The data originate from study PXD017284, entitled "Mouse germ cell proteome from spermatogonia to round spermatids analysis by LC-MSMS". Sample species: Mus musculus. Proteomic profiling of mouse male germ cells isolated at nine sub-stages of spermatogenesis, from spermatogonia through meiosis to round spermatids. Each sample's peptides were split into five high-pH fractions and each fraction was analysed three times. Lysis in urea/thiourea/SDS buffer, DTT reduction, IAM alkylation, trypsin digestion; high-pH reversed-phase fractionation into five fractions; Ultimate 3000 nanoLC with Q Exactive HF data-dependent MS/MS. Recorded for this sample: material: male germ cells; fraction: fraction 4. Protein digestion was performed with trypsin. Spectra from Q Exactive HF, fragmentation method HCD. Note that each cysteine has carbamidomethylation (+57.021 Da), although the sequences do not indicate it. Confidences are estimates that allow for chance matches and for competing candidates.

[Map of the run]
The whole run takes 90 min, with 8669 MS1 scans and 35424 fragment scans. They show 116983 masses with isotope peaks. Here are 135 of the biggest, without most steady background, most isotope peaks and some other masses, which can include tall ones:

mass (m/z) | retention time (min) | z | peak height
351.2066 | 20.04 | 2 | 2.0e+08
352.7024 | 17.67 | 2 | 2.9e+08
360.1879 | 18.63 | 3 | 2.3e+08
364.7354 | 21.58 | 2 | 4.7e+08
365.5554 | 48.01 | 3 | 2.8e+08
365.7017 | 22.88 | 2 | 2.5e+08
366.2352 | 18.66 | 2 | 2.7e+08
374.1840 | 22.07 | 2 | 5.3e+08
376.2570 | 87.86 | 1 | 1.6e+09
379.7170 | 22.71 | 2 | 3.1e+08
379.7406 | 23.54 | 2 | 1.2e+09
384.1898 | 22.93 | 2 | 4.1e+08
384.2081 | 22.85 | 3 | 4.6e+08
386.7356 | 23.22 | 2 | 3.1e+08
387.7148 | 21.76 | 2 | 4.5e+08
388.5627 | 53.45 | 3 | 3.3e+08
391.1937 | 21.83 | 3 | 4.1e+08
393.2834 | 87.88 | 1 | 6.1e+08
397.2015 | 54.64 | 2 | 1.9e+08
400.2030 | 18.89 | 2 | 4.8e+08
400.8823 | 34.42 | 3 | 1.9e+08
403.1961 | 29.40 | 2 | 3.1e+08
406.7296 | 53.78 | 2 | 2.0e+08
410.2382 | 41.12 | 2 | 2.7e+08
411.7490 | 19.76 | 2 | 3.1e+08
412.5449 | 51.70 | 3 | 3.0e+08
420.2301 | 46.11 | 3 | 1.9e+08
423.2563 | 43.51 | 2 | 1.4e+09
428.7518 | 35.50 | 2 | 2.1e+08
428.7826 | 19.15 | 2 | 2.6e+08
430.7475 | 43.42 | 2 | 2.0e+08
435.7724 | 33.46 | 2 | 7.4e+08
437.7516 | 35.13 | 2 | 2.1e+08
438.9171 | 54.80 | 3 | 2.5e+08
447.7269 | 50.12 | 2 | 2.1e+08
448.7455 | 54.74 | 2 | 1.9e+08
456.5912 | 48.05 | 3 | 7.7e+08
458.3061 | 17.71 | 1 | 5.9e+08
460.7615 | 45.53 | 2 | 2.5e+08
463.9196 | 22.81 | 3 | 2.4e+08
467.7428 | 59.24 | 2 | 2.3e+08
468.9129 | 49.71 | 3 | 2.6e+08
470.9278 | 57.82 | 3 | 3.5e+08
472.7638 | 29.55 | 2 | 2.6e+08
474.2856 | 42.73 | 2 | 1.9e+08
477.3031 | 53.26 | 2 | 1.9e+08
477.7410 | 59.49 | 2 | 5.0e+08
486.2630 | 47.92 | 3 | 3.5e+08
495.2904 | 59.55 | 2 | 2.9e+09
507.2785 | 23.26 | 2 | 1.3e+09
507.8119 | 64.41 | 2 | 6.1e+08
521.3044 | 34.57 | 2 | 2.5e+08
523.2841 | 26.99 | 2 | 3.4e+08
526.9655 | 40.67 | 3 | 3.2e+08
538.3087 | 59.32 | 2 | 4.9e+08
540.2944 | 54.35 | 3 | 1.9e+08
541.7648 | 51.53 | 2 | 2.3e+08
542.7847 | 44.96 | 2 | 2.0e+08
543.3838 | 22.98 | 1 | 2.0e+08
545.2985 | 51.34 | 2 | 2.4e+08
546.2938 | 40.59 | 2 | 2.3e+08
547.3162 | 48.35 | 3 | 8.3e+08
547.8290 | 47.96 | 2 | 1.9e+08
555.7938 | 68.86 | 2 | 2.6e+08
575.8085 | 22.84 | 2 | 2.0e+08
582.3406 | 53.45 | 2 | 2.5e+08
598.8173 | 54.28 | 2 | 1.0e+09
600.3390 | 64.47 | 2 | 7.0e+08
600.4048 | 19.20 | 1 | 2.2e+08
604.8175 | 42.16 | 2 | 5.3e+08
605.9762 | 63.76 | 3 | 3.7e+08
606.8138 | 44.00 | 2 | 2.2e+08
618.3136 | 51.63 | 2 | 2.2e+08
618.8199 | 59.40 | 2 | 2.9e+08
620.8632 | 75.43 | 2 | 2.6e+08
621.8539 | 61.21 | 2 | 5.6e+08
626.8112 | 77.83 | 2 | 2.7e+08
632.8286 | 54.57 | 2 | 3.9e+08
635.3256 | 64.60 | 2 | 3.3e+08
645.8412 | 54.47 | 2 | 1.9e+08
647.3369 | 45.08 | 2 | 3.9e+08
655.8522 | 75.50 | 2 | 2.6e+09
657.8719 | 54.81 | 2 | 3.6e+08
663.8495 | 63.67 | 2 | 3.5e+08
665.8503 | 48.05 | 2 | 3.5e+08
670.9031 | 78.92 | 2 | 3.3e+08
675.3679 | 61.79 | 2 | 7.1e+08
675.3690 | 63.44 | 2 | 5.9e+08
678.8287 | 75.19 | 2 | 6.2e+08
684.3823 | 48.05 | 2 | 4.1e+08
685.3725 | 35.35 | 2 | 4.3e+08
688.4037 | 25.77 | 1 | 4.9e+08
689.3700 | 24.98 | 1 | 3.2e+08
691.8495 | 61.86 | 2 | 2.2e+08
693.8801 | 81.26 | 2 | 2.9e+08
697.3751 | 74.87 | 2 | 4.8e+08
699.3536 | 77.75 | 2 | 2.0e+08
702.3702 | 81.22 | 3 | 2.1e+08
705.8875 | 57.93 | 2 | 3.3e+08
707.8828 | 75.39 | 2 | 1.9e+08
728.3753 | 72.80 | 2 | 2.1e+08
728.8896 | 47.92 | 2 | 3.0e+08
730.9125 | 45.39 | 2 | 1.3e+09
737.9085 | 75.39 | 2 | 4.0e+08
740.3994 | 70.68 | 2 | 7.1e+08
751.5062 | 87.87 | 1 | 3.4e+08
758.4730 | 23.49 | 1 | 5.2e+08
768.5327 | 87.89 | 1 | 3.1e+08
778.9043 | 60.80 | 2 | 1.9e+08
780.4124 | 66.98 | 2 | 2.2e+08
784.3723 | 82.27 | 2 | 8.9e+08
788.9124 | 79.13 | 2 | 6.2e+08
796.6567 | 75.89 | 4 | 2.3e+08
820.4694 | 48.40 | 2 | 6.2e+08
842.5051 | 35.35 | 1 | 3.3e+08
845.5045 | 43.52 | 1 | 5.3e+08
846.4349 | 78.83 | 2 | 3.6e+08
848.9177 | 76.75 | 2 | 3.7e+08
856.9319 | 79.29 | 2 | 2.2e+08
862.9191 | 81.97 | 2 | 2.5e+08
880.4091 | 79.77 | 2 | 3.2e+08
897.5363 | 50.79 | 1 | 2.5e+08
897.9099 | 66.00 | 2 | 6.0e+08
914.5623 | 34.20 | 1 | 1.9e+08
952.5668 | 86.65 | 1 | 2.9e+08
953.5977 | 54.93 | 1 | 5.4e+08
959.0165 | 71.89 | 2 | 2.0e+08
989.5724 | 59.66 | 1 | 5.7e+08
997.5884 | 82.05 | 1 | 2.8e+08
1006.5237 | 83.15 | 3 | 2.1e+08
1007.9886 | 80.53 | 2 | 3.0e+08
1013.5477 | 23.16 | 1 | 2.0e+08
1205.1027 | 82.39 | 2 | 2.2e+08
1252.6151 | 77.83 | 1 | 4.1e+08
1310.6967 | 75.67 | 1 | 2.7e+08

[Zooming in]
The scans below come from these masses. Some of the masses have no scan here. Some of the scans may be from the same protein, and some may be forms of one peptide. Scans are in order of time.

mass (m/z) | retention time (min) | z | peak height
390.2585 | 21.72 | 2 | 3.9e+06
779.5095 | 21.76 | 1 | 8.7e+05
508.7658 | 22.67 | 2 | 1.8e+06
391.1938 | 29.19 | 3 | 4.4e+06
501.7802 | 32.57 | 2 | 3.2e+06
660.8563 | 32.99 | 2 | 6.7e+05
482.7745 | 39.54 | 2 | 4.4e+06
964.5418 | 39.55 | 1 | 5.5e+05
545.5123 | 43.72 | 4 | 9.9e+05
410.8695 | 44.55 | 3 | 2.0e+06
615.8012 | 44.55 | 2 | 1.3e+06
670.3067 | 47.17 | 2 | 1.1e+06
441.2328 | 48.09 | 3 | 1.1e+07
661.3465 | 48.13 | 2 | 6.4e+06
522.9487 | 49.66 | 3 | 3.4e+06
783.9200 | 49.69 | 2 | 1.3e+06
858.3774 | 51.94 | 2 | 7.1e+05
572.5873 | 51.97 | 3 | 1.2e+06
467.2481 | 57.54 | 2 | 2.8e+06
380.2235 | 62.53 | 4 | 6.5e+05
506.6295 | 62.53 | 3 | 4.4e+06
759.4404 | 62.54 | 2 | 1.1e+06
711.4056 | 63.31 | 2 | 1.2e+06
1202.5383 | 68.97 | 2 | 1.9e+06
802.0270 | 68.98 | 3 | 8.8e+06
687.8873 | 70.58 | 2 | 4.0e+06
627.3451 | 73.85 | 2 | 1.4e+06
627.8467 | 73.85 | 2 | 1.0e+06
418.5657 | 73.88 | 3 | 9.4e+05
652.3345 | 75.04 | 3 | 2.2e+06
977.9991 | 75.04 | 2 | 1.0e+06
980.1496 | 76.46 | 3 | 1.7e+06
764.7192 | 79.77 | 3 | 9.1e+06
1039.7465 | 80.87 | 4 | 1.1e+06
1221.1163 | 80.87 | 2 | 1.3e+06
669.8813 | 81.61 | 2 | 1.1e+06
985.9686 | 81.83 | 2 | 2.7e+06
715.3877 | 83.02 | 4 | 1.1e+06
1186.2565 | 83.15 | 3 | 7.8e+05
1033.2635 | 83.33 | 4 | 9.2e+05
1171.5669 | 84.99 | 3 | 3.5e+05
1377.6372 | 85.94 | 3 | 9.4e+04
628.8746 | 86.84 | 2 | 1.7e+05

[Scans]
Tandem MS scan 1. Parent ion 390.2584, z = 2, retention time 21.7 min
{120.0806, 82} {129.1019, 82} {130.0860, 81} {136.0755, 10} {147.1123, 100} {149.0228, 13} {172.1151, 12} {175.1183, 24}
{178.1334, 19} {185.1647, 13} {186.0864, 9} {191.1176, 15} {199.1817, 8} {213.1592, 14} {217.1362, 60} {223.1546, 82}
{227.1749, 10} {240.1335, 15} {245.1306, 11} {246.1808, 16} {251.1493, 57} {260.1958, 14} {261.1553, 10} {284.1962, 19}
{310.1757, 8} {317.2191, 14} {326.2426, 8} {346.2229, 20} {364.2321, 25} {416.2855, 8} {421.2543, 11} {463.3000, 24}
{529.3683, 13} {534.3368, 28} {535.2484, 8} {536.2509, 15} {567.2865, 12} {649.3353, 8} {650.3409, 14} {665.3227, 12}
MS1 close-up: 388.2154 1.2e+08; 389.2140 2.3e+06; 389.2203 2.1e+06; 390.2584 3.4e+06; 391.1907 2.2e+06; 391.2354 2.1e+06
Possible identities: {"HIIVAVK": "99%"}
Source protein: Transketolase-like protein 1 (Tktl1, Q99MX0)
Fragment ions: 129.1019 = y1-H2O, 130.0860 = y1-NH3, 147.1123 = y1, 185.1647 = IV-CO internal, 199.1817 = II-CO internal, 213.1592 = IV internal, 223.1546 = a2, 227.1749 = II internal, 246.1808 = y2, 251.1493 = b2, 284.1962 = IVA internal, 317.2191 = y3, 326.2426 = IIV internal, 346.2229 = b3-H2O, 364.2321 = b3, 416.2855 = y4, 463.3000 = b4, 529.3683 = y5, 534.3368 = b5

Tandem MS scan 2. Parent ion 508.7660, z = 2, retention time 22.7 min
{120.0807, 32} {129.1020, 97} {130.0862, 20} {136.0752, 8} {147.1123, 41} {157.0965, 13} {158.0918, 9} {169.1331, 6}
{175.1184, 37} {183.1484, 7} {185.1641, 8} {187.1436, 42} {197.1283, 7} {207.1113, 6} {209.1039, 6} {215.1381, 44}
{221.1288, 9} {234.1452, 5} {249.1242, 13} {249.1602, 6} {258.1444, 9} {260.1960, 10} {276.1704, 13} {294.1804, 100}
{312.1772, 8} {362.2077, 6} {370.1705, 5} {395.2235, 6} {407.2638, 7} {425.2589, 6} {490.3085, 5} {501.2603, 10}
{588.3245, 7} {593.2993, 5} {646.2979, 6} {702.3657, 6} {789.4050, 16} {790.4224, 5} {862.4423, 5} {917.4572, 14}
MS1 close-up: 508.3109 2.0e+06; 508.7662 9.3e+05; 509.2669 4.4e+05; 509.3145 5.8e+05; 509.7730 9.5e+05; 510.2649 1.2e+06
Possible identities: {"VGASNYLHR": "99%"}
Source protein: F-box only protein 22 (Fbxo22, Q78JE5)
Fragment ions: 129.1020 = a2, 136.0752 = imm. Y, 157.0965 = b2, 158.0918 = y1-NH3, 175.1184 = y1, 312.1772 = y2, 425.2589 = y3, 588.3245 = y4, 702.3657 = y5, 789.4050 = y6, 917.4572 = y8

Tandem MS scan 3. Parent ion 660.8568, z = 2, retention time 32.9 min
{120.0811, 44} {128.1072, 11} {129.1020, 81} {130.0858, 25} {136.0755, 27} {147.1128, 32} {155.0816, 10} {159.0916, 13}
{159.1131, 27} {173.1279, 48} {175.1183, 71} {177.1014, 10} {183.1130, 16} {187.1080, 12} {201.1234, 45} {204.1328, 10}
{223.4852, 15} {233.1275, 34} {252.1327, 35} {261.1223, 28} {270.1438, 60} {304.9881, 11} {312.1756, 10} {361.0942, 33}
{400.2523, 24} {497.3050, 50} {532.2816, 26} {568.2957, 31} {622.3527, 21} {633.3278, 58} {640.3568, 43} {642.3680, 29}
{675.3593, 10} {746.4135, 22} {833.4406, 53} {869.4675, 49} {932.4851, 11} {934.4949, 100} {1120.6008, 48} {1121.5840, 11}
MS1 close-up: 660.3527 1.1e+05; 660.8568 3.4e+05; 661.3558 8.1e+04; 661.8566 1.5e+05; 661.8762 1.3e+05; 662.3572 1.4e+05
Possible identities: {"VTSVTSLTTQQR": "99%"}
Source protein: Myb-binding protein 1A (Mybbp1a, Q7TPV4)
Fragment ions: 159.1131 = SV-CO internal, 173.1279 = a2, 175.1183 = y1, 183.1130 = b2-H2O, 187.1080 = SV internal, 201.1234 = b2, 270.1438 = b3-H2O, 532.2816 = y4, 633.3278 = y5, 746.4135 = y6, 833.4406 = y7, 934.4949 = y8, 1120.6008 = y10

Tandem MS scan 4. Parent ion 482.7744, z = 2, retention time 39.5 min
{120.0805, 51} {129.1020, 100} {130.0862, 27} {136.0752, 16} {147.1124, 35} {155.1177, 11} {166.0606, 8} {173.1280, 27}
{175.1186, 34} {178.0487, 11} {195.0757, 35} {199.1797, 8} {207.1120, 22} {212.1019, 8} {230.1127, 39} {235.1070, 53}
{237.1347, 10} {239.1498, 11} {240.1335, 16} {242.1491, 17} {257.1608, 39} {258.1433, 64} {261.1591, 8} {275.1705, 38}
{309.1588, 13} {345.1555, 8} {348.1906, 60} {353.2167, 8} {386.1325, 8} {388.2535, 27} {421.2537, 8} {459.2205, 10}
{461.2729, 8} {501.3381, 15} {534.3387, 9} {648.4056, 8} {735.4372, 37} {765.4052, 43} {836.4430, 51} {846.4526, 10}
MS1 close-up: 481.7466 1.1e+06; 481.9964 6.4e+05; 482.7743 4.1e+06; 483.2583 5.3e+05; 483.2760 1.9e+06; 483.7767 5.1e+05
Possible identities: {"TQSFLIQK": "99%"}
Source protein: B-cell lymphoma/leukemia 10 (Bcl10, Q9Z0H7)
Fragment ions: 120.0805 = imm. F, 129.1020 = y1-H2O, 130.0862 = y1-NH3, 147.1124 = y1, 212.1019 = b2-H2O, 230.1127 = b2, 257.1608 = y2-H2O, 258.1433 = y2-NH3, 275.1705 = y2, 348.1906 = SFL internal, 388.2535 = y3, 461.2729 = SFLI internal, 501.3381 = y4, 648.4056 = y5, 735.4372 = y6

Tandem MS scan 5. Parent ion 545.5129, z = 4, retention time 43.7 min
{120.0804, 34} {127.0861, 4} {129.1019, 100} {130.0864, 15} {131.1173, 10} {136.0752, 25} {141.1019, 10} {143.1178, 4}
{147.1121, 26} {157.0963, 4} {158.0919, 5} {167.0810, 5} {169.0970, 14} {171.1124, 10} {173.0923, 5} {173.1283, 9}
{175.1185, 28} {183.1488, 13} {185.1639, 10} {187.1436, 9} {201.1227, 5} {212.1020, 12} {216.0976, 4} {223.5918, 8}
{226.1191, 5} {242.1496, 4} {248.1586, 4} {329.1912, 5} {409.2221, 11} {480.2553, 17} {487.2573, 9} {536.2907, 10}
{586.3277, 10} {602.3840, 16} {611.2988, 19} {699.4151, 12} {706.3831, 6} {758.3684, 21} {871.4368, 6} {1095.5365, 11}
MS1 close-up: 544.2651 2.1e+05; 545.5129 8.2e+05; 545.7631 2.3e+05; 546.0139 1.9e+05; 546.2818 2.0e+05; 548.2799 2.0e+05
Possible identities: {"KVPNSEEYHSHLFMAYAR": "90%"}
Source protein: N-alpha-acetyltransferase 25, NatB auxiliary subunit (Naa25, Q8BWZ3)
Fragment ions: 120.0804 = imm. F, 136.0752 = imm. Y, 158.0919 = y1-NH3, 175.1185 = y1, 409.2221 = y3, 480.2553 = y4, 611.2988 = y5, 758.3684 = y6, 871.4368 = y7, 1095.5365 = y9

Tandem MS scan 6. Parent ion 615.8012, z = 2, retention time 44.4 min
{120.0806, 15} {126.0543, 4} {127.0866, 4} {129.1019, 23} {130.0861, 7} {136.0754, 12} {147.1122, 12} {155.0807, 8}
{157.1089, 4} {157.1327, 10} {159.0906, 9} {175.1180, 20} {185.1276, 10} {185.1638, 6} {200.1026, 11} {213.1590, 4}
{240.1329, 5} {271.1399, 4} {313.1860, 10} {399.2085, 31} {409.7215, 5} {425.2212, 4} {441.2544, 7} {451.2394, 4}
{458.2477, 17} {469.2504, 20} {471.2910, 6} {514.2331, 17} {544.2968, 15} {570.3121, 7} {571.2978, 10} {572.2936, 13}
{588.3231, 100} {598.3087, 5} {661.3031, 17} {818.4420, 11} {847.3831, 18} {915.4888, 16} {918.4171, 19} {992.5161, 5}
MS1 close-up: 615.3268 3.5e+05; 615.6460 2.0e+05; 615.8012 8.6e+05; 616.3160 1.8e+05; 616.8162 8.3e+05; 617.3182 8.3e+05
Possible identities: {"LAQAWFN[+0.9840]SHR": "99%"}
Source protein: PAT complex subunit CCDC47 (Ccdc47, Q9D024)
Fragment ions: 120.0806 = imm. F, 157.1089 = y1-H2O, 157.1327 = a2, 159.0906 = imm. W, 175.1180 = y1, 185.1276 = b2, 271.1399 = AQA internal, 313.1860 = b3, 399.2085 = y3, 514.2331 = y4, 661.3031 = y5, 847.3831 = y6, 918.4171 = y7

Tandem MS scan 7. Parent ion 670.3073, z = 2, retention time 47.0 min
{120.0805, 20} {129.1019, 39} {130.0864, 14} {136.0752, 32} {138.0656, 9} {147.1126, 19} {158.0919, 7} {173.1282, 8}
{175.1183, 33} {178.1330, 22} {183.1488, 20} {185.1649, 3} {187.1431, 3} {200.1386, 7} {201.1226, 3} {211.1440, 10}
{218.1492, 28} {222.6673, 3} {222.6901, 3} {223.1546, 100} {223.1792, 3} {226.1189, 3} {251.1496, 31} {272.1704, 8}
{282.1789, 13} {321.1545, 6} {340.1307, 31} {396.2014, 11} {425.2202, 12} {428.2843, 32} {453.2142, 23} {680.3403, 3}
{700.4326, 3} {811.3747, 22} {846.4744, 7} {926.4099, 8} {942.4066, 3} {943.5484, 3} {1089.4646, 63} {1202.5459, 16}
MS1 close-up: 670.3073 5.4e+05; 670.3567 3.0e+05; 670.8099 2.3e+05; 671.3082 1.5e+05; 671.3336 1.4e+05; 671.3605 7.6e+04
Possible identities: {"HIYDMSTVMSR": "99%"}
Source protein: Splicing factor 3B subunit 2 (Sf3b2, Q3UJB0)
Fragment ions: 136.0752 = imm. Y, 158.0919 = y1-NH3, 173.1282 = TV-CO internal, 175.1183 = y1, 201.1226 = TV internal, 223.1546 = a2, 251.1496 = b2, 396.2014 = b3-H2O, 680.3403 = y6, 811.3747 = y7, 926.4099 = y8, 1089.4646 = y9, 1202.5459 = y10

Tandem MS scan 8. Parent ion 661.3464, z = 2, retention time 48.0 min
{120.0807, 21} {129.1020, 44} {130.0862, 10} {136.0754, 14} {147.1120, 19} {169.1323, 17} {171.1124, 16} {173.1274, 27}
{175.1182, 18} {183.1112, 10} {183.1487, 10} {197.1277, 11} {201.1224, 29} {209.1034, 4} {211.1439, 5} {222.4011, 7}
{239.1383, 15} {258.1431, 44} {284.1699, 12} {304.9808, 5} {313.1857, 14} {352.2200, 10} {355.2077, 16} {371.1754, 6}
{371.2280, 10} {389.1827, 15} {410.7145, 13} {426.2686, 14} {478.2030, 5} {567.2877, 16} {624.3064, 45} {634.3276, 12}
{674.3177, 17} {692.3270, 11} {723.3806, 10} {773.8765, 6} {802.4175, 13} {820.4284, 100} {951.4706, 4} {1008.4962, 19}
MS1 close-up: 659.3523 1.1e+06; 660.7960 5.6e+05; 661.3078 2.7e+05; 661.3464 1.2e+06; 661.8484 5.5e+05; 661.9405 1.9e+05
Possible identities: {"ISLGMPVGPN[+0.9840]AHK": "98%"}
Source protein: Splicing factor 3B subunit 2 (Sf3b2, Q3UJB0)
Fragment ions: 129.1020 = y1-H2O, 130.0862 = y1-NH3, 147.1120 = y1, 169.1323 = PV-CO internal, 171.1124 = LG internal, 173.1274 = a2, 183.1112 = b2-H2O, 197.1277 = PV internal, 201.1224 = b2, 209.1034 = AH internal, 258.1431 = SLG internal, 284.1699 = y2, 355.2077 = y3, 371.2280 = b4, 389.1827 = SLGM internal, 410.7145 = y8++, 567.2877 = y5, 624.3064 = y6, 723.3806 = y7, 820.4284 = y8, 951.4706 = y9, 1008.4962 = y10

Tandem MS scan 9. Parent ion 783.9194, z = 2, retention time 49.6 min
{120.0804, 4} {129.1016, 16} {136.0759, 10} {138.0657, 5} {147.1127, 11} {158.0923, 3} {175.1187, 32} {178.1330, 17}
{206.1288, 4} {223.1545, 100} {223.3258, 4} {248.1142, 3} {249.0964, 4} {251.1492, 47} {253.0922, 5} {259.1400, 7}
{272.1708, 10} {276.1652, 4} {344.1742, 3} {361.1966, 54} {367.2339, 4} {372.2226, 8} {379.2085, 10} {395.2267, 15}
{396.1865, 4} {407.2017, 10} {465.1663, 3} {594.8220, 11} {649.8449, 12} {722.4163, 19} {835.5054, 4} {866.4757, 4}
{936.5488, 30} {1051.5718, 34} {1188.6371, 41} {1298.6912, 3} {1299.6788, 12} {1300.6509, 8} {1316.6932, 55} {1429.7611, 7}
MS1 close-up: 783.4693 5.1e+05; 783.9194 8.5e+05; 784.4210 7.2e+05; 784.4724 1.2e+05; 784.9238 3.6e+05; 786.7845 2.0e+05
Possible identities: {"HIQHDTIGYLLTR": "99%"}
Source protein: N-alpha-acetyltransferase 25, NatB auxiliary subunit (Naa25, Q8BWZ3)
Fragment ions: 136.0759 = imm. Y, 158.0923 = y1-NH3, 175.1187 = y1, 223.1545 = a2, 251.1492 = b2, 253.0922 = HD internal, 259.1400 = y2-NH3, 276.1652 = y2, 361.1966 = b3-H2O, 372.2226 = y3-NH3, 379.2085 = b3, 594.8220 = y10++, 649.8449 = y11-H2O++, 722.4163 = y6, 835.5054 = y7, 936.5488 = y8, 1051.5718 = y9, 1188.6371 = y10, 1298.6912 = y11-H2O, 1299.6788 = y11-NH3, 1316.6932 = y11, 1429.7611 = y12

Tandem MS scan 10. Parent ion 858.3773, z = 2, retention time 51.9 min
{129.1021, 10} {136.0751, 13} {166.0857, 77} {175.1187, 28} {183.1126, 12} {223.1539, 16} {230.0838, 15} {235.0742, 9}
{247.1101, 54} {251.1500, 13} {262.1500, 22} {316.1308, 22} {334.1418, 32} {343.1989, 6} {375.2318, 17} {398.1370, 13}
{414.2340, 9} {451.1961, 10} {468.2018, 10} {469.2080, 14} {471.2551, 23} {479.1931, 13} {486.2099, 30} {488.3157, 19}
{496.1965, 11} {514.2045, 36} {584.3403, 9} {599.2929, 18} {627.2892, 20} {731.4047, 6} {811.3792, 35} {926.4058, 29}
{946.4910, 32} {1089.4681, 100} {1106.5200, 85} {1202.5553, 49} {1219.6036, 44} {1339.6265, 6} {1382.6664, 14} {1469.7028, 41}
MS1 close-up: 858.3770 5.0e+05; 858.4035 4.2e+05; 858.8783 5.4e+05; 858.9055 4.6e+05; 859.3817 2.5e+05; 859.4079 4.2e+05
Relative to scan 7, the neutral mass is about 376.14 Da heavier. Recurring here: scan 7's y1, y7, y8, y9 and y10. Moved by the same mass: that scan's b2 to 627.2892 (b6 here).
Possible identities: {"MGSTHIYDMSTVMSR": "99%"}
Source protein: Splicing factor 3B subunit 2 (Sf3b2, Q3UJB0)
Fragment ions: 136.0751 = imm. Y, 175.1187 = y1, 262.1500 = y2, 486.2099 = a5, 496.1965 = b5-H2O, 514.2045 = b5, 599.2929 = a6, 627.2892 = b6, 811.3792 = y7, 926.4058 = y8, 1089.4681 = y9, 1202.5553 = y10, 1339.6265 = y11

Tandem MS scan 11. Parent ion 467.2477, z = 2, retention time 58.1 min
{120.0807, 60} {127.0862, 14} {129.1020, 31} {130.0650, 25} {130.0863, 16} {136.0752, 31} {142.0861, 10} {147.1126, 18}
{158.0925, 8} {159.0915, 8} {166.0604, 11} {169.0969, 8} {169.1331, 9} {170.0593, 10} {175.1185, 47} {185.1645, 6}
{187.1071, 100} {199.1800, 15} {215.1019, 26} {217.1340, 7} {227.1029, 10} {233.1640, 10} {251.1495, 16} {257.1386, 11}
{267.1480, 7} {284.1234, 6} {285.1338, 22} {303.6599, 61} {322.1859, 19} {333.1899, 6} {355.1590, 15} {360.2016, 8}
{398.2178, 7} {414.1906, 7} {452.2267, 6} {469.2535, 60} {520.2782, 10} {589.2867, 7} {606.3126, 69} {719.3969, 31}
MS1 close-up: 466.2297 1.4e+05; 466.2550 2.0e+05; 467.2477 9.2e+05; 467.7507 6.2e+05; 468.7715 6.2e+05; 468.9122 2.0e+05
Possible identities: {"DVIHFFR": "99%"}
Source protein: Double-strand break repair protein MRE11 (Mre11, Q61216)
Fragment ions: 120.0807 = imm. F, 158.0925 = y1-NH3, 175.1185 = y1, 187.1071 = a2, 215.1019 = b2, 251.1495 = IH internal, 257.1386 = HF-CO internal, 285.1338 = HF internal, 303.6599 = y4++, 322.1859 = y2, 360.2016 = y5++, 398.2178 = IHF internal, 452.2267 = y3-NH3, 469.2535 = y3, 589.2867 = y4-NH3, 606.3126 = y4, 719.3969 = y5

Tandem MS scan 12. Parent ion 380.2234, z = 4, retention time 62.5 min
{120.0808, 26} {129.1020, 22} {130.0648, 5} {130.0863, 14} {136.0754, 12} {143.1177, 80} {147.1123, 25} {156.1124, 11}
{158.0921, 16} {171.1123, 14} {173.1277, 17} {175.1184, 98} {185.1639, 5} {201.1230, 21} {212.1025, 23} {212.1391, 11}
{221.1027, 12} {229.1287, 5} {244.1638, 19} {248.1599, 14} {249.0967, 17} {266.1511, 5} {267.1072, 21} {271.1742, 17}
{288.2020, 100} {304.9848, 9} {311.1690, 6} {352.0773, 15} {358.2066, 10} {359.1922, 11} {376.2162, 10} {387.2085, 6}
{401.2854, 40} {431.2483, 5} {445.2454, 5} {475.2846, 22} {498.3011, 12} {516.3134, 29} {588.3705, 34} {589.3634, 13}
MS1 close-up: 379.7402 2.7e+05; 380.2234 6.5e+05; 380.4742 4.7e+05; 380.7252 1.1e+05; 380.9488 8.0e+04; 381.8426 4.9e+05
Possible identities: {"EHKLPNVALDLLR": "99%"}
Source protein: Myb-binding protein 1A (Mybbp1a, Q7TPV4)
Fragment ions: 143.1177 = VA-CO internal, 158.0921 = y1-NH3, 171.1123 = VA internal, 175.1184 = y1, 212.1025 = PN internal, 249.0967 = b2-H2O, 267.1072 = b2, 271.1742 = y2-NH3, 288.2020 = y2, 311.1690 = PNV internal, 401.2854 = y3, 445.2454 = b8++, 498.3011 = y4-H2O, 516.3134 = y4

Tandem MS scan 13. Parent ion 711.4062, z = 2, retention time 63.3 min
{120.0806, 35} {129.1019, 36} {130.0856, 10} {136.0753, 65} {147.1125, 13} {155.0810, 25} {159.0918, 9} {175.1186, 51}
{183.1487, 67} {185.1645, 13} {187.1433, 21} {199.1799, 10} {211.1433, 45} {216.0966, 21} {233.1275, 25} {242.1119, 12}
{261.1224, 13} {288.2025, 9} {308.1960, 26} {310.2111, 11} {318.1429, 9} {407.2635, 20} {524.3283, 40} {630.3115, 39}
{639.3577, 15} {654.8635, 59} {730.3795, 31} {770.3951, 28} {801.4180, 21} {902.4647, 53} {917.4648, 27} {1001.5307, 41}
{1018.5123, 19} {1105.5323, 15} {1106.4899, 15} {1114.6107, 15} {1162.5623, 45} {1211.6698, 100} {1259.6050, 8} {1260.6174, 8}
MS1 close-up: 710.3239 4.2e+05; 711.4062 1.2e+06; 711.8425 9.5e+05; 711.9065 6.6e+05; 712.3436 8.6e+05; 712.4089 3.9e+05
Possible identities: {"LPPIVTAGAAAGLDR": "99%"}
Source protein: Probable E3 ubiquitin-protein ligase HECTD2 (Hectd2, Q8CDU6)
Fragment ions: 175.1186 = y1, 183.1487 = a2, 211.1433 = b2, 308.1960 = b3, 310.2111 = PIV internal, 407.2635 = PPIV internal, 654.8635 = y14++, 730.3795 = y8, 801.4180 = y9, 902.4647 = y10, 1001.5307 = y11, 1114.6107 = y12, 1211.6698 = y13
Probable co-eluting peptide: YPGSTFMDHVLR, charge 2, m/z 711.84; its peaks: 261.1224 = b2, 288.2025 = y2, 318.1429 = b3, 524.3283 = y4, 639.3577 = y5, 770.3951 = y6, 917.4648 = y7, 1018.5123 = y8, 1162.5623 = y10

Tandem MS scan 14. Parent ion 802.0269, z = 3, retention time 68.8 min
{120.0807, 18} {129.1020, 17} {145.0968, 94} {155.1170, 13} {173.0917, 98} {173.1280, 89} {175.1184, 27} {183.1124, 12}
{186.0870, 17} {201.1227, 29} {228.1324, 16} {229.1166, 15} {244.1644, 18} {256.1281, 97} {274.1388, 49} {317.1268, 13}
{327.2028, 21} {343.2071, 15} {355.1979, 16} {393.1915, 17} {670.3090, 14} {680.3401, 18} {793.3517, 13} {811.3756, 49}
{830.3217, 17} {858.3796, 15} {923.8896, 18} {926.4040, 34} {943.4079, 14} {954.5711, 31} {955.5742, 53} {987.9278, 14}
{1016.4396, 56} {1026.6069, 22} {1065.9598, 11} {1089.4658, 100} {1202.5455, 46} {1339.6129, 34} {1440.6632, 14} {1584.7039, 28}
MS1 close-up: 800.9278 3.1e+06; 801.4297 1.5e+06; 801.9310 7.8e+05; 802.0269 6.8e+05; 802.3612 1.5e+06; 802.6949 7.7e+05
Compared with scan 10, the neutral mass is about 688.32 Da heavier. Shared peaks include scan 10's y1, y7, y8, y9 and y11.
Possible identities: {"TATVGGAMMGSTHIYDMSTVMSR": "99%"}
Source protein: Splicing factor 3B subunit 2 (Sf3b2, Q3UJB0)
Fragment ions: 145.0968 = a2, 173.0917 = b2, 173.1280 = TV-CO internal, 175.1184 = y1, 183.1124 = TV-H2O internal, 186.0870 = GGA internal, 201.1227 = TV internal, 256.1281 = b3-H2O, 274.1388 = b3, 317.1268 = GGAM internal, 355.1979 = b4-H2O, 393.1915 = y3, 670.3090 = y11++, 680.3401 = y6, 811.3756 = y7, 858.3796 = y15++, 923.8896 = y16++, 926.4040 = y8, 987.9278 = y18++, 1016.4396 = y19++, 1065.9598 = y20++, 1089.4658 = y9, 1202.5455 = parent++, 1339.6129 = y11, 1440.6632 = y12, 1584.7039 = y14

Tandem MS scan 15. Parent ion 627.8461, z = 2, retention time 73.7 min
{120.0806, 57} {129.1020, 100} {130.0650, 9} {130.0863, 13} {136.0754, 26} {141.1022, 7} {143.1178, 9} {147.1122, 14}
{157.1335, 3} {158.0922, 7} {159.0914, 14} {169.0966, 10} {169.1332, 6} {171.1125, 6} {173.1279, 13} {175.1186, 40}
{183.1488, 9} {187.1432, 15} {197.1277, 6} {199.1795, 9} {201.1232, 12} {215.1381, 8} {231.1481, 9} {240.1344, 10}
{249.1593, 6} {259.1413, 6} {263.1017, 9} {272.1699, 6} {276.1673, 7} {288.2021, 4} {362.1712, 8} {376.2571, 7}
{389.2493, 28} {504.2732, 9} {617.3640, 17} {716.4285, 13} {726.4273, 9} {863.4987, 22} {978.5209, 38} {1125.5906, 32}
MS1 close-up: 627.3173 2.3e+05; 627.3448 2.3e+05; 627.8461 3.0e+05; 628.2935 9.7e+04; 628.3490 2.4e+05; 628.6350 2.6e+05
Possible identities: {"KFDFVIDLTR at M+1": "99%"}
Source protein: Activating transcription factor 7-interacting protein 2 (Atf7ip2, Q3UL97)
Fragment ions: 120.0806 = imm. F, 158.0922 = y1-NH3, 175.1186 = y1, 187.1432 = LT-CO internal, 197.1277 = LT-H2O internal, 215.1381 = LT internal, 259.1413 = b2-NH3, 263.1017 = FD internal, 276.1673 = b2, 362.1712 = DFV internal, 389.2493 = y3, 504.2732 = y4, 617.3640 = y5, 716.4285 = y6, 863.4987 = y7, 978.5209 = b8, 1125.5906 = y9

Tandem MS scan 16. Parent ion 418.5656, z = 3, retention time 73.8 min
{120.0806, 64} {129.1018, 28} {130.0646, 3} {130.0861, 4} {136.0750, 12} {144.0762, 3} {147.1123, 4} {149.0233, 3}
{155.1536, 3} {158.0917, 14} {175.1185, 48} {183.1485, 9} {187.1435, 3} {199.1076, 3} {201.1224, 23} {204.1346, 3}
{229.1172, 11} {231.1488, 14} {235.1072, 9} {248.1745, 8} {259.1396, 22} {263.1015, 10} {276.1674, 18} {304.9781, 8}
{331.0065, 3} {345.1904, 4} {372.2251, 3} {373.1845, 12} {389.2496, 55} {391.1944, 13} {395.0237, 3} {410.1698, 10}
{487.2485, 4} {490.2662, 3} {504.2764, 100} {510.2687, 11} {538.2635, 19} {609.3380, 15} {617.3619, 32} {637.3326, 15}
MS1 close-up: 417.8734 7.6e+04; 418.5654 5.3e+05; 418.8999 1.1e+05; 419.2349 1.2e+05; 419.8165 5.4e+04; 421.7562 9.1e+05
Possible identities: {"KFDFVIDLTR": "99%"}
Source protein: Activating transcription factor 7-interacting protein 2 (Atf7ip2, Q3UL97)
Fragment ions: 120.0806 = imm. F, 158.0917 = y1-NH3, 175.1185 = y1, 201.1224 = ID-CO internal, 229.1172 = ID internal, 235.1072 = FD-CO internal, 248.1745 = a2, 263.1015 = FD internal, 276.1674 = b2, 372.2251 = y3-NH3, 373.1845 = b3-H2O, 389.2496 = y3, 391.1944 = b3, 410.1698 = FDF internal, 487.2485 = y4-NH3, 504.2764 = y4, 510.2687 = a4, 538.2635 = b4, 609.3380 = a5, 617.3619 = y5, 637.3326 = b5

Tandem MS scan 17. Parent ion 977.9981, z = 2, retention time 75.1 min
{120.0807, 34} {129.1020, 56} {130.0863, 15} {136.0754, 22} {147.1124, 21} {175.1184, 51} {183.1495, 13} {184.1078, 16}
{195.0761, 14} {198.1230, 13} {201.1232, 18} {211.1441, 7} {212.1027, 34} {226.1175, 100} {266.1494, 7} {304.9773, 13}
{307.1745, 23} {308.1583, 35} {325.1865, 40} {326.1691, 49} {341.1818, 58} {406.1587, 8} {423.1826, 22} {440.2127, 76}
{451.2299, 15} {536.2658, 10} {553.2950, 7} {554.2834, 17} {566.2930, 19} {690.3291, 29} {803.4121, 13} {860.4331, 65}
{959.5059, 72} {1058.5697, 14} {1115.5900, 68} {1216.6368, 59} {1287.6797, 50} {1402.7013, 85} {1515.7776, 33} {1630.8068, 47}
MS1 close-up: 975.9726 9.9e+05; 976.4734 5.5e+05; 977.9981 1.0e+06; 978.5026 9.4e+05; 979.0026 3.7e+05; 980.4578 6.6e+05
Possible identities: {"NPLDIDATGVVGLSFSGHR": "99%"}
Source protein: F-box only protein 22 (Fbxo22, Q78JE5)
Fragment ions: 120.0807 = imm. F, 175.1184 = y1, 183.1495 = PL-CO internal, 184.1078 = a2, 195.0761 = b2-NH3, 201.1232 = LS internal, 211.1441 = PL internal, 212.1027 = b2, 307.1745 = b3-H2O, 308.1583 = b3-NH3, 325.1865 = b3, 326.1691 = PLD internal, 423.1826 = b4-NH3, 440.2127 = b4, 536.2658 = b5-NH3, 553.2950 = b5, 554.2834 = PLDID internal, 690.3291 = y6, 803.4121 = y7, 860.4331 = y8, 959.5059 = y9, 1058.5697 = y10, 1115.5900 = y11, 1216.6368 = y12, 1287.6797 = y13, 1402.7013 = y14, 1515.7776 = y15, 1630.8068 = y16

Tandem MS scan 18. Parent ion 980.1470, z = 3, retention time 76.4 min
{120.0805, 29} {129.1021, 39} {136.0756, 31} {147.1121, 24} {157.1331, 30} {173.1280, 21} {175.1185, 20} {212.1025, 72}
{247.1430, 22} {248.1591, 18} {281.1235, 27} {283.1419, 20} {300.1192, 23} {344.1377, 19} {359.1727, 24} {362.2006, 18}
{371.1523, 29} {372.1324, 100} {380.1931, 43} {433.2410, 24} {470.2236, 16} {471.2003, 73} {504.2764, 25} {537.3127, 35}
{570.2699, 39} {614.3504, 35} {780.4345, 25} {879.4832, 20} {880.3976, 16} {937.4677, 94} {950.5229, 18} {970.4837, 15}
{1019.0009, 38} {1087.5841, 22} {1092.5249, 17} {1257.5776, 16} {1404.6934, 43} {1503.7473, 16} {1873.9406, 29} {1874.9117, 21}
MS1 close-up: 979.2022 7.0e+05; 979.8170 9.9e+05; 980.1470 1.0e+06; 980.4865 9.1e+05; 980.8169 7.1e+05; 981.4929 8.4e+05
Possible identities: {"AIPNCVVFYPSDAVSTEHAVYLAANTK at M+1": "85%", "AIPN[+0.9840]CVVFYPSDAVSTEHAVYLAANTK": "15%"}
Source protein: Transketolase-like protein 1 (Tktl1, Q99MX0)
Fragment ions, taking the likeliest candidate: 120.0805 = imm. F, 129.1021 = y1-H2O, 136.0756 = imm. Y, 147.1121 = y1, 157.1331 = a2, 212.1025 = PN internal, 247.1430 = VF internal, 248.1591 = y2, 300.1192 = PSD internal, 359.1727 = CVV internal, 362.2006 = y3, 371.1523 = PSDA internal, 372.1324 = PNC internal, 433.2410 = y4, 470.2236 = PSDAV internal, 471.2003 = PNCV internal, 504.2764 = y5, 570.2699 = PNCVV internal, 780.4345 = y7, 879.4832 = y8, 937.4677 = y18++, 950.5229 = y9, 1019.0009 = y19++, 1087.5841 = y10, 1092.5249 = y20++, 1404.6934 = y13, 1873.9406 = y18

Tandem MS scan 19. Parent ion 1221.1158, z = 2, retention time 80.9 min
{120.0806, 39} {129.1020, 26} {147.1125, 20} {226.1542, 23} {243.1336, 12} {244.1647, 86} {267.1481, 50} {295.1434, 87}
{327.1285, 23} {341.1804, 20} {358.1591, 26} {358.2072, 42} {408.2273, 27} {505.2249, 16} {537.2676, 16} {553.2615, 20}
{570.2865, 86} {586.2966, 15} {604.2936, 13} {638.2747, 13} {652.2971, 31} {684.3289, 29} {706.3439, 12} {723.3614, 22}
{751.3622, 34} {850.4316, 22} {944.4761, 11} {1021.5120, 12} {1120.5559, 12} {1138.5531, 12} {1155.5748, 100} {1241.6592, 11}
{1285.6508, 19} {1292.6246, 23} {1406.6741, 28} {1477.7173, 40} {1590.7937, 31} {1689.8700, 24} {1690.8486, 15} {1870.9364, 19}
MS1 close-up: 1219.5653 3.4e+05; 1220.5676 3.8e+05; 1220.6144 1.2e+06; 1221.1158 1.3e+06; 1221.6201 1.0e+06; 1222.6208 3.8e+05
Possible identities: {"FFIEDVVLANHPNLFNPDNPK at M+1": "99%"}
Source protein: Double-strand break repair protein MRE11 (Mre11, Q61216)
Fragment ions: 120.0806 = imm. F, 129.1020 = y1-H2O, 147.1125 = y1, 226.1542 = y2-H2O, 243.1336 = IE internal, 244.1647 = y2, 267.1481 = a2, 295.1434 = b2, 327.1285 = NPD internal, 341.1804 = y3-NH3, 358.1591 = IED internal, 358.2072 = y3, 408.2273 = b3, 505.2249 = FIED internal, 537.2676 = b4, 553.2615 = y5-NH3, 570.2865 = y5, 586.2966 = PNLFN internal, 652.2971 = b5, 684.3289 = y6, 751.3622 = b6, 850.4316 = b7, 944.4761 = y8, 1138.5531 = y10-NH3, 1155.5748 = y10, 1285.6508 = b11, 1292.6246 = y11, 1406.6741 = y12, 1477.7173 = y13, 1590.7937 = y14, 1689.8700 = y15, 1870.9364 = b16

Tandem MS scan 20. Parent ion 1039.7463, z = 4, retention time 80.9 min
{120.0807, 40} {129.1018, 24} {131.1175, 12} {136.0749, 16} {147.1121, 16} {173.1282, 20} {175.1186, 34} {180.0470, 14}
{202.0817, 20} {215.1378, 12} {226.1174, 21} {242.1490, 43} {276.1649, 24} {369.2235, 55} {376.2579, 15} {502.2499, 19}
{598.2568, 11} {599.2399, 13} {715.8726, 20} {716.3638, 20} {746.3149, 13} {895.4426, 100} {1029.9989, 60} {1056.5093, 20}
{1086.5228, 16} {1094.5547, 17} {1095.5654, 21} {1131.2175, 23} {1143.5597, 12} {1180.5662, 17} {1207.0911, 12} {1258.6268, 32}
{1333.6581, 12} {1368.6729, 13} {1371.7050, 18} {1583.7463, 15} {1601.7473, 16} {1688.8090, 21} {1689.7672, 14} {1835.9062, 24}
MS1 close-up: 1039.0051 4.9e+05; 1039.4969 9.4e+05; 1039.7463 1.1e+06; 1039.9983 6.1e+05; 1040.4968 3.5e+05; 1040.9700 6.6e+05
Possible identities: none found

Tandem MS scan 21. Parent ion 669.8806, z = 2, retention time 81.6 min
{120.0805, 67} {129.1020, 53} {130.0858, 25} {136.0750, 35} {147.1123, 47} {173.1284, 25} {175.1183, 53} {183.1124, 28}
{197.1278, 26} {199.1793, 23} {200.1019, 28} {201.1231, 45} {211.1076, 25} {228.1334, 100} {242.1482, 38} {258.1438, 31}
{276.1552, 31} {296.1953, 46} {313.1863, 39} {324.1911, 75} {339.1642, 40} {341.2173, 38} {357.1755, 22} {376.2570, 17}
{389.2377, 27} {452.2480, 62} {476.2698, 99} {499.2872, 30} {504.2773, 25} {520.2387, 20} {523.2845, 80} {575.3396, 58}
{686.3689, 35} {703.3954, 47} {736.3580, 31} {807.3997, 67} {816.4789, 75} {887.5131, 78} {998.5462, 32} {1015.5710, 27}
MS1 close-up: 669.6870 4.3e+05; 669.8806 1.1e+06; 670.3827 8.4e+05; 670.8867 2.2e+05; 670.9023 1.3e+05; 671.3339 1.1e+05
Possible identities: {"[-17.0265]-QLVQALQVSLEK": "98%"}
Source protein: Golgin subfamily A member 3 (Golga3, P55937)
Fragment ions: 129.1020 = y1-H2O, 130.0858 = y1-NH3, 147.1123 = y1, 173.1284 = SL-CO internal, 183.1124 = SL-H2O internal, 197.1278 = a2, 200.1019 = QA internal, 201.1231 = SL internal, 228.1334 = VQ internal, 242.1482 = LQ internal, 258.1438 = y2-H2O, 276.1552 = y2, 296.1953 = a3, 313.1863 = QAL internal, 324.1911 = b3, 341.2173 = LVQ internal, 389.2377 = y3, 452.2480 = b4, 476.2698 = y4, 499.2872 = y9-H2O++, 523.2845 = b5, 575.3396 = y5, 686.3689 = y6-NH3, 703.3954 = y6, 816.4789 = y7, 887.5131 = y8, 998.5462 = y9-NH3, 1015.5710 = y9
Probable co-eluting peptide: EVQYIVLQNIATMSIER, charge 3, m/z 669.69; its peaks: 175.1183 = y1, 357.1755 = b3, 504.2773 = y4, 520.2387 = b4, 736.3580 = y6, 807.3997 = y7

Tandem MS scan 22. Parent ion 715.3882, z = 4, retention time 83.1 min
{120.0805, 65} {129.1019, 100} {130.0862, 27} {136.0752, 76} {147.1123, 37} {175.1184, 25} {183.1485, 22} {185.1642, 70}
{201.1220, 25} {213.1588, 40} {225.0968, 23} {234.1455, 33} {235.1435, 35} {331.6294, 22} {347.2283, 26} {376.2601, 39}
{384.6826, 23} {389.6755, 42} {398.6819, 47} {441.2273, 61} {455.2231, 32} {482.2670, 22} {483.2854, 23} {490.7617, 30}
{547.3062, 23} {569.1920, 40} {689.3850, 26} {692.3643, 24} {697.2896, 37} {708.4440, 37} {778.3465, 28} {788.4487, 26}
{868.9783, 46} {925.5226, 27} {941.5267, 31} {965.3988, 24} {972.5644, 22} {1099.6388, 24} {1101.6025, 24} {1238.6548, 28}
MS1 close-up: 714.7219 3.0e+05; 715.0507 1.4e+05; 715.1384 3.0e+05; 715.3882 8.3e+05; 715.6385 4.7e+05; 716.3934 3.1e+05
Possible identities: {"HSDNDKVIVIGAGVTLHEALVAAAELSK at M+1": "99%"}
Source protein: Transketolase-like protein 1 (Tktl1, Q99MX0)
Fragment ions: 129.1019 = y1-H2O, 130.0862 = y1-NH3, 147.1123 = y1, 185.1642 = VI-CO internal, 201.1220 = VT internal, 213.1588 = VI internal, 225.0968 = b2, 234.1455 = y2, 347.2283 = y3, 389.6755 = b7-H2O++, 398.6819 = b7++, 455.2231 = b8++, 547.3062 = y5, 569.1920 = b5, 689.3850 = y7, 697.2896 = b6, 778.3465 = b7-H2O, 788.4487 = y8, 868.9783 = y18++, 925.5226 = y19++, 972.5644 = y10, 1101.6025 = y11, 1238.6548 = y12

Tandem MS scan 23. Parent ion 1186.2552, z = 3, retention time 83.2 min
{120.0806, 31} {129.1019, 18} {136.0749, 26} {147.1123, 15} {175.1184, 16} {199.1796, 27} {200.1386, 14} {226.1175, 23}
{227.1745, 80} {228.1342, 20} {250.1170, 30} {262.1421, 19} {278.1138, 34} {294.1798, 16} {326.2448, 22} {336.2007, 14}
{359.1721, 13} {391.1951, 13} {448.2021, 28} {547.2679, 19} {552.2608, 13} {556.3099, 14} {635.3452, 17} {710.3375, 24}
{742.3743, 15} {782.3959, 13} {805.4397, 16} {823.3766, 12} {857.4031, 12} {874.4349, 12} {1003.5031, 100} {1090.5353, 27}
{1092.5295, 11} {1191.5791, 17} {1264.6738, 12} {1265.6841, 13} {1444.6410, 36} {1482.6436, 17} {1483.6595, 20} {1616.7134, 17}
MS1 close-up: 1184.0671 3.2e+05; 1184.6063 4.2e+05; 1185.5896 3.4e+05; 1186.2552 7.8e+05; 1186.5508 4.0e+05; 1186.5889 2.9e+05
Possible identities: {"ILVPSPPIEDSPQINIMNICMTSPPVYVADDK at M+3": "80%"}
Source protein: Transketolase-like protein 1 (Tktl1, Q99MX0), if the peptide is right
Fragment ions: 129.1019 = y1-H2O, 136.0749 = imm. Y, 147.1123 = y1, 199.1796 = a2, 200.1386 = IN-CO internal, 226.1175 = PQ internal, 227.1745 = b2, 228.1342 = IN internal, 262.1421 = y2, 294.1798 = PPV internal, 326.2448 = b3, 359.1721 = NIM internal, 448.2021 = y4, 547.2679 = y5, 552.2608 = PPIED internal, 556.3099 = PPVYV internal, 710.3375 = y6, 1003.5031 = y9, 1090.5353 = y10, 1191.5791 = y11, 1482.6436 = y13, 1483.6595 = y13 M+1

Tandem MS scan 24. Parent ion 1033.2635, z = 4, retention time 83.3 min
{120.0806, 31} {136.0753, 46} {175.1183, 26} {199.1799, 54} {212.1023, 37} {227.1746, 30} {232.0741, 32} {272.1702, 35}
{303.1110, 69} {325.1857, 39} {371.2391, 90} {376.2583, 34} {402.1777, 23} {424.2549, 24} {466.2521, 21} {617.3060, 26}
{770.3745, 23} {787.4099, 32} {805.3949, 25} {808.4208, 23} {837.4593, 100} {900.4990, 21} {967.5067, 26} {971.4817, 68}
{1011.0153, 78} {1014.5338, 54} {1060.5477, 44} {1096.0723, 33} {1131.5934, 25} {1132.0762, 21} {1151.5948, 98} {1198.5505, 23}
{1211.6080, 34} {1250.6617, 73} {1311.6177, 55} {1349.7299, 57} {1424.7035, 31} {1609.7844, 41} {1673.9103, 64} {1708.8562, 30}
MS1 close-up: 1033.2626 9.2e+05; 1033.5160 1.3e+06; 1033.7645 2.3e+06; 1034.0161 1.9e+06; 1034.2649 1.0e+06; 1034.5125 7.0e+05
Possible identities: {"IITVEDHYPEGGIGGAVCAAVSMEPNIVVHNLAVMDVPR": "99%"}
Source protein: Transketolase-like protein 1 (Tktl1, Q99MX0)
Fragment ions: 136.0753 = imm. Y, 175.1183 = y1, 199.1799 = a2, 212.1023 = PN internal, 227.1746 = b2, 232.0741 = CA internal, 272.1702 = y2, 303.1110 = CAA internal, 325.1857 = PNI internal, 371.2391 = y3, 402.1777 = AVCA internal, 424.2549 = PNIV internal, 617.3060 = y5, 787.4099 = y7, 805.3949 = b16++, 808.4208 = b7, 837.4593 = y15++, 900.4990 = y8, 967.5067 = y17++, 971.4817 = b8, 1011.0153 = y18++, 1014.5338 = y9, 1060.5477 = y19++, 1096.0723 = y20++, 1131.5934 = y21++, 1151.5948 = y10, 1211.6080 = y22++, 1250.6617 = y11, 1311.6177 = b12, 1349.7299 = y12, 1424.7035 = b13, 1609.7844 = b16, 1673.9103 = y15, 1708.8562 = b17

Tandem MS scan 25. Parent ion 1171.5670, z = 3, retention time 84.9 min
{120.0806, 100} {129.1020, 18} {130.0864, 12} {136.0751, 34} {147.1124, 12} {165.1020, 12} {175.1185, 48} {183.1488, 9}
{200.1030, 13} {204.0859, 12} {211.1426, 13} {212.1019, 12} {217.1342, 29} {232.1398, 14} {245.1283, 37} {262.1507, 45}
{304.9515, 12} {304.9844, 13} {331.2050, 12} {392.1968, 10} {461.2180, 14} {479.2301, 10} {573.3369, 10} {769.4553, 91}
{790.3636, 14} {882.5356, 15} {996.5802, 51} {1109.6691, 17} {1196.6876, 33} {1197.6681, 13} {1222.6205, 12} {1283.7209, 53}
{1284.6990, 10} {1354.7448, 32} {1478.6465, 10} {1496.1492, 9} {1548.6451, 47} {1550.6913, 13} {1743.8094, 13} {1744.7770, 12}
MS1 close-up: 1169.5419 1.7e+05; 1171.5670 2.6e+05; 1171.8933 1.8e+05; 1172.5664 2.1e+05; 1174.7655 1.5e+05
Possible identities: {"ASTVMYHPEGESSTAPFFSMASSLNLPVLEVGR at M+1": "90%"}
Source protein: B-cell lymphoma/leukemia 10 (Bcl10, Q9Z0H7)
Fragment ions: 120.0806 = imm. F, 136.0751 = imm. Y, 175.1185 = y1, 183.1488 = LP-CO internal, 211.1426 = LP internal, 217.1342 = PF-CO internal, 232.1398 = y2, 245.1283 = PF internal, 331.2050 = y3, 392.1968 = PFF internal, 479.2301 = PFFS internal, 573.3369 = y5, 769.4553 = y7, 790.3636 = b7, 882.5356 = y8, 996.5802 = y9, 1109.6691 = y10, 1196.6876 = y11, 1283.7209 = y12, 1354.7448 = y13, 1548.6451 = b15

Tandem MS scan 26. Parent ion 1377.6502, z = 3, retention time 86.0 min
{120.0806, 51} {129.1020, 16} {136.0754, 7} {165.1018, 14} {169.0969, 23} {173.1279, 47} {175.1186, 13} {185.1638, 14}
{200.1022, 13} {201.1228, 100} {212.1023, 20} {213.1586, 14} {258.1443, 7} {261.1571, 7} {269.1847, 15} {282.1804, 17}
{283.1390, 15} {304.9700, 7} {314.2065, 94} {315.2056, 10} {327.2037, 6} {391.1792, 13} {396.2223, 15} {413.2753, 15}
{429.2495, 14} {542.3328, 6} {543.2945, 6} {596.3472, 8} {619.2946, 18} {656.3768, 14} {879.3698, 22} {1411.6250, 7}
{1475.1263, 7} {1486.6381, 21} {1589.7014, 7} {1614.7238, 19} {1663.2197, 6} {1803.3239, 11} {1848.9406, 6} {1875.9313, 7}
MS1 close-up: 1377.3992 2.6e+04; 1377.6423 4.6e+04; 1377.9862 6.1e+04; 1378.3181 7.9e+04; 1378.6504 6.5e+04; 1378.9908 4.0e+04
Possible identities: {"SLLVNPALFLNPEDYNHLMGYDKPFTFDMEEVDEK": "90%"}
Source protein: Transmembrane protein 70, mitochondrial (Tmem70, Q921N7)
Fragment ions: 120.0806 = imm. F, 129.1020 = y1-H2O, 136.0754 = imm. Y, 169.0969 = PA internal, 173.1279 = a2, 185.1638 = LV-CO internal, 201.1228 = b2, 212.1023 = NP internal, 213.1586 = LV internal, 258.1443 = y2-H2O, 261.1571 = LF internal, 282.1804 = PAL internal, 283.1390 = NPA internal, 314.2065 = b3, 327.2037 = LVN internal, 391.1792 = y3, 396.2223 = NPAL internal, 413.2753 = b4, 429.2495 = PALF internal, 542.3328 = PALFL internal, 619.2946 = y5, 656.3768 = PALFLN internal, 879.3698 = y7, 1475.1263 = y24++, 1486.6381 = y12, 1614.7238 = y13

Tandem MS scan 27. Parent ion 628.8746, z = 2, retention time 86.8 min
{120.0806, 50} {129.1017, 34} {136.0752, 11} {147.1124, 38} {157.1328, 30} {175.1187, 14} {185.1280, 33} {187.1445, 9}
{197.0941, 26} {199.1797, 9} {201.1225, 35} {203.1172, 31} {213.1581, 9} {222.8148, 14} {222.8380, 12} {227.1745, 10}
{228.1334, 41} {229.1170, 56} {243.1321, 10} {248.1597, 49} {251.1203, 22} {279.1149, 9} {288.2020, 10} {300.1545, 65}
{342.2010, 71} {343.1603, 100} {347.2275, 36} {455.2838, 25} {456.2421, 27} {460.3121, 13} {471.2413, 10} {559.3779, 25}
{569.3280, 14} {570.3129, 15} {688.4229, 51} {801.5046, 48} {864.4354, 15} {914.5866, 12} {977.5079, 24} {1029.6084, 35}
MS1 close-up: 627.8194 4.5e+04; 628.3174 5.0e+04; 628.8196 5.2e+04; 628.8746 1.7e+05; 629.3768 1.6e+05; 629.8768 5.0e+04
Possible identities: {"[+43.0058]-ALDLIEVLVTK": "80%"}
Source protein: Myb-binding protein 1A (Mybbp1a, Q7TPV4), if the peptide is right
Fragment ions: 129.1017 = y1-H2O, 147.1124 = y1, 199.1797 = LI-CO internal, 201.1225 = VT internal, 213.1581 = VL internal, 227.1745 = LI internal, 228.1334 = b2, 229.1170 = LD internal, 243.1321 = IE internal, 248.1597 = y2, 342.2010 = LDL internal, 343.1603 = b3, 347.2275 = y3, 455.2838 = LDLI internal, 456.2421 = b4, 460.3121 = y4, 471.2413 = DLIE internal, 559.3779 = y5, 569.3280 = b5, 688.4229 = y6, 801.5046 = y7, 914.5866 = y8, 1029.6084 = y9

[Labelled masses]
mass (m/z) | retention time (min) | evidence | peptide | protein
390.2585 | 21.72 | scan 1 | HIIVAVK | Tktl1
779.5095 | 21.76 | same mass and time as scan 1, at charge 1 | HIIVAVK | Tktl1
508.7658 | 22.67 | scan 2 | VGASNYLHR | Fbxo22
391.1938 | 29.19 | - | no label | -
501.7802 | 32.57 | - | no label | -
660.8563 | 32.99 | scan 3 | VTSVTSLTTQQR | Mybbp1a
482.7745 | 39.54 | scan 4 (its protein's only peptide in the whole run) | TQSFLIQK | Bcl10 (rests on one peptide)
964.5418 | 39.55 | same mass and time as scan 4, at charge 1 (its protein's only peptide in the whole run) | TQSFLIQK | Bcl10 (rests on one peptide)
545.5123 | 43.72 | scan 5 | KVPNSEEYHSHLFMAYAR | Naa25
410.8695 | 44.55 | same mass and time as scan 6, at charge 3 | LAQAWFN[+0.9840]SHR | Ccdc47
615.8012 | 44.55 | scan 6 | LAQAWFN[+0.9840]SHR | Ccdc47
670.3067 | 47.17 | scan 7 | HIYDMSTVMSR | Sf3b2
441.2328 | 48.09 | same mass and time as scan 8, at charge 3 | ISLGMPVGPN[+0.9840]AHK | Sf3b2
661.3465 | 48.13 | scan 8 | ISLGMPVGPN[+0.9840]AHK | Sf3b2
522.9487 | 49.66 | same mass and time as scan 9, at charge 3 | HIQHDTIGYLLTR | Naa25
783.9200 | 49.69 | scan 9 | HIQHDTIGYLLTR | Naa25
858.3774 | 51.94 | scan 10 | MGSTHIYDMSTVMSR | Sf3b2
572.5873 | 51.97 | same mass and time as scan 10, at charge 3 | MGSTHIYDMSTVMSR | Sf3b2
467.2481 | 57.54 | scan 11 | DVIHFFR | Mre11
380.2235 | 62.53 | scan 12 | EHKLPNVALDLLR | Mybbp1a
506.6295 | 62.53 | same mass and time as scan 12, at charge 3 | EHKLPNVALDLLR | Mybbp1a
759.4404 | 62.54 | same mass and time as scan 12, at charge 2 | EHKLPNVALDLLR | Mybbp1a
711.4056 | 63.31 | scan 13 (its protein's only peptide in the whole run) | LPPIVTAGAAAGLDR | Hectd2 (rests on one peptide)
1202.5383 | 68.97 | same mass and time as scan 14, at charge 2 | TATVGGAMMGSTHIYDMSTVMSR | Sf3b2
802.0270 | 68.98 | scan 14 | TATVGGAMMGSTHIYDMSTVMSR | Sf3b2
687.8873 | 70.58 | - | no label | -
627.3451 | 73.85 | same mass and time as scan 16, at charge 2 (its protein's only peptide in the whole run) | KFDFVIDLTR | Atf7ip2 (rests on one peptide)
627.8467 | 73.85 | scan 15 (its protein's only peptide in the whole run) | KFDFVIDLTR at M+1 | Atf7ip2 (rests on one peptide)
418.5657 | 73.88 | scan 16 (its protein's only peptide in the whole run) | KFDFVIDLTR | Atf7ip2 (rests on one peptide)
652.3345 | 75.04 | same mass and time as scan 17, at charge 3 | NPLDIDATGVVGLSFSGHR | Fbxo22
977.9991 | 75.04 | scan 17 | NPLDIDATGVVGLSFSGHR | Fbxo22
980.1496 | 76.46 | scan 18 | AIPNCVVFYPSDAVSTEHAVYLAANTK at M+1 | Tktl1
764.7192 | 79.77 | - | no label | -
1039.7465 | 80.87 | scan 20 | no label | -
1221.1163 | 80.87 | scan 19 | FFIEDVVLANHPNLFNPDNPK at M+1 | Mre11
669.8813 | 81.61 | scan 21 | [-17.0265]-QLVQALQVSLEK | Golga3
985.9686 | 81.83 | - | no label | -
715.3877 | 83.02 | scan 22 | HSDNDKVIVIGAGVTLHEALVAAAELSK at M+1 | Tktl1
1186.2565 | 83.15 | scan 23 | ILVPSPPIEDSPQINIMNICMTSPPVYVADDK at M+3 (uncertain) | Tktl1, if the peptide is right
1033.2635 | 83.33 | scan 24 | IITVEDHYPEGGIGGAVCAAVSMEPNIVVHNLAVMDVPR | Tktl1
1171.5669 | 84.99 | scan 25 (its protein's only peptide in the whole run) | ASTVMYHPEGESSTAPFFSMASSLNLPVLEVGR at M+1 | Bcl10 (rests on one peptide)
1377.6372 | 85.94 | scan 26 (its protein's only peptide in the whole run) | SLLVNPALFLNPEDYNHLMGYDKPFTFDMEEVDEK | Tmem70 (rests on one peptide)
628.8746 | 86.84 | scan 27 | [+43.0058]-ALDLIEVLVTK (uncertain) | Mybbp1a, if the peptide is right

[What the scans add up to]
- Scans 1, 18, 22 and 24: 4 peptides of Transketolase-like protein 1 (Tktl1, Q99MX0). These scans cover residues 412-438, 470-497, 529-567 and 584-590 of its 595 residues. Scan 23 may belong here too.
- Scans 2 and 17: 2 peptides of F-box only protein 22 (Fbxo22, Q78JE5). These scans cover residues 229-237 and 265-283 of its 402 residues.
- Scans 3 and 12: 2 peptides of Myb-binding protein 1A (Mybbp1a, Q7TPV4). These scans cover residues 259-271 and 557-568 of its 1344 residues. Scan 27 may belong here too.
- Scans 4 and 25: 2 peptides of B-cell lymphoma/leukemia 10 (Bcl10, Q9Z0H7). These scans cover residues 91-98 and 149-181 of its 233 residues.
- Scans 5 and 9: 2 peptides of N-alpha-acetyltransferase 25, NatB auxiliary subunit (Naa25, Q8BWZ3). These scans cover residues 108-125 and 536-548 of its 972 residues.
- Scans 7, 8, 10 and 14: 4 peptides of Splicing factor 3B subunit 2 (Sf3b2, Q3UJB0). These scans cover residues 598-610 and 775-797 of its 878 residues.
- Scans 11 and 19: 2 peptides of Double-strand break repair protein MRE11 (Mre11, Q61216). These scans cover residues 307-327 and 394-400 of its 706 residues.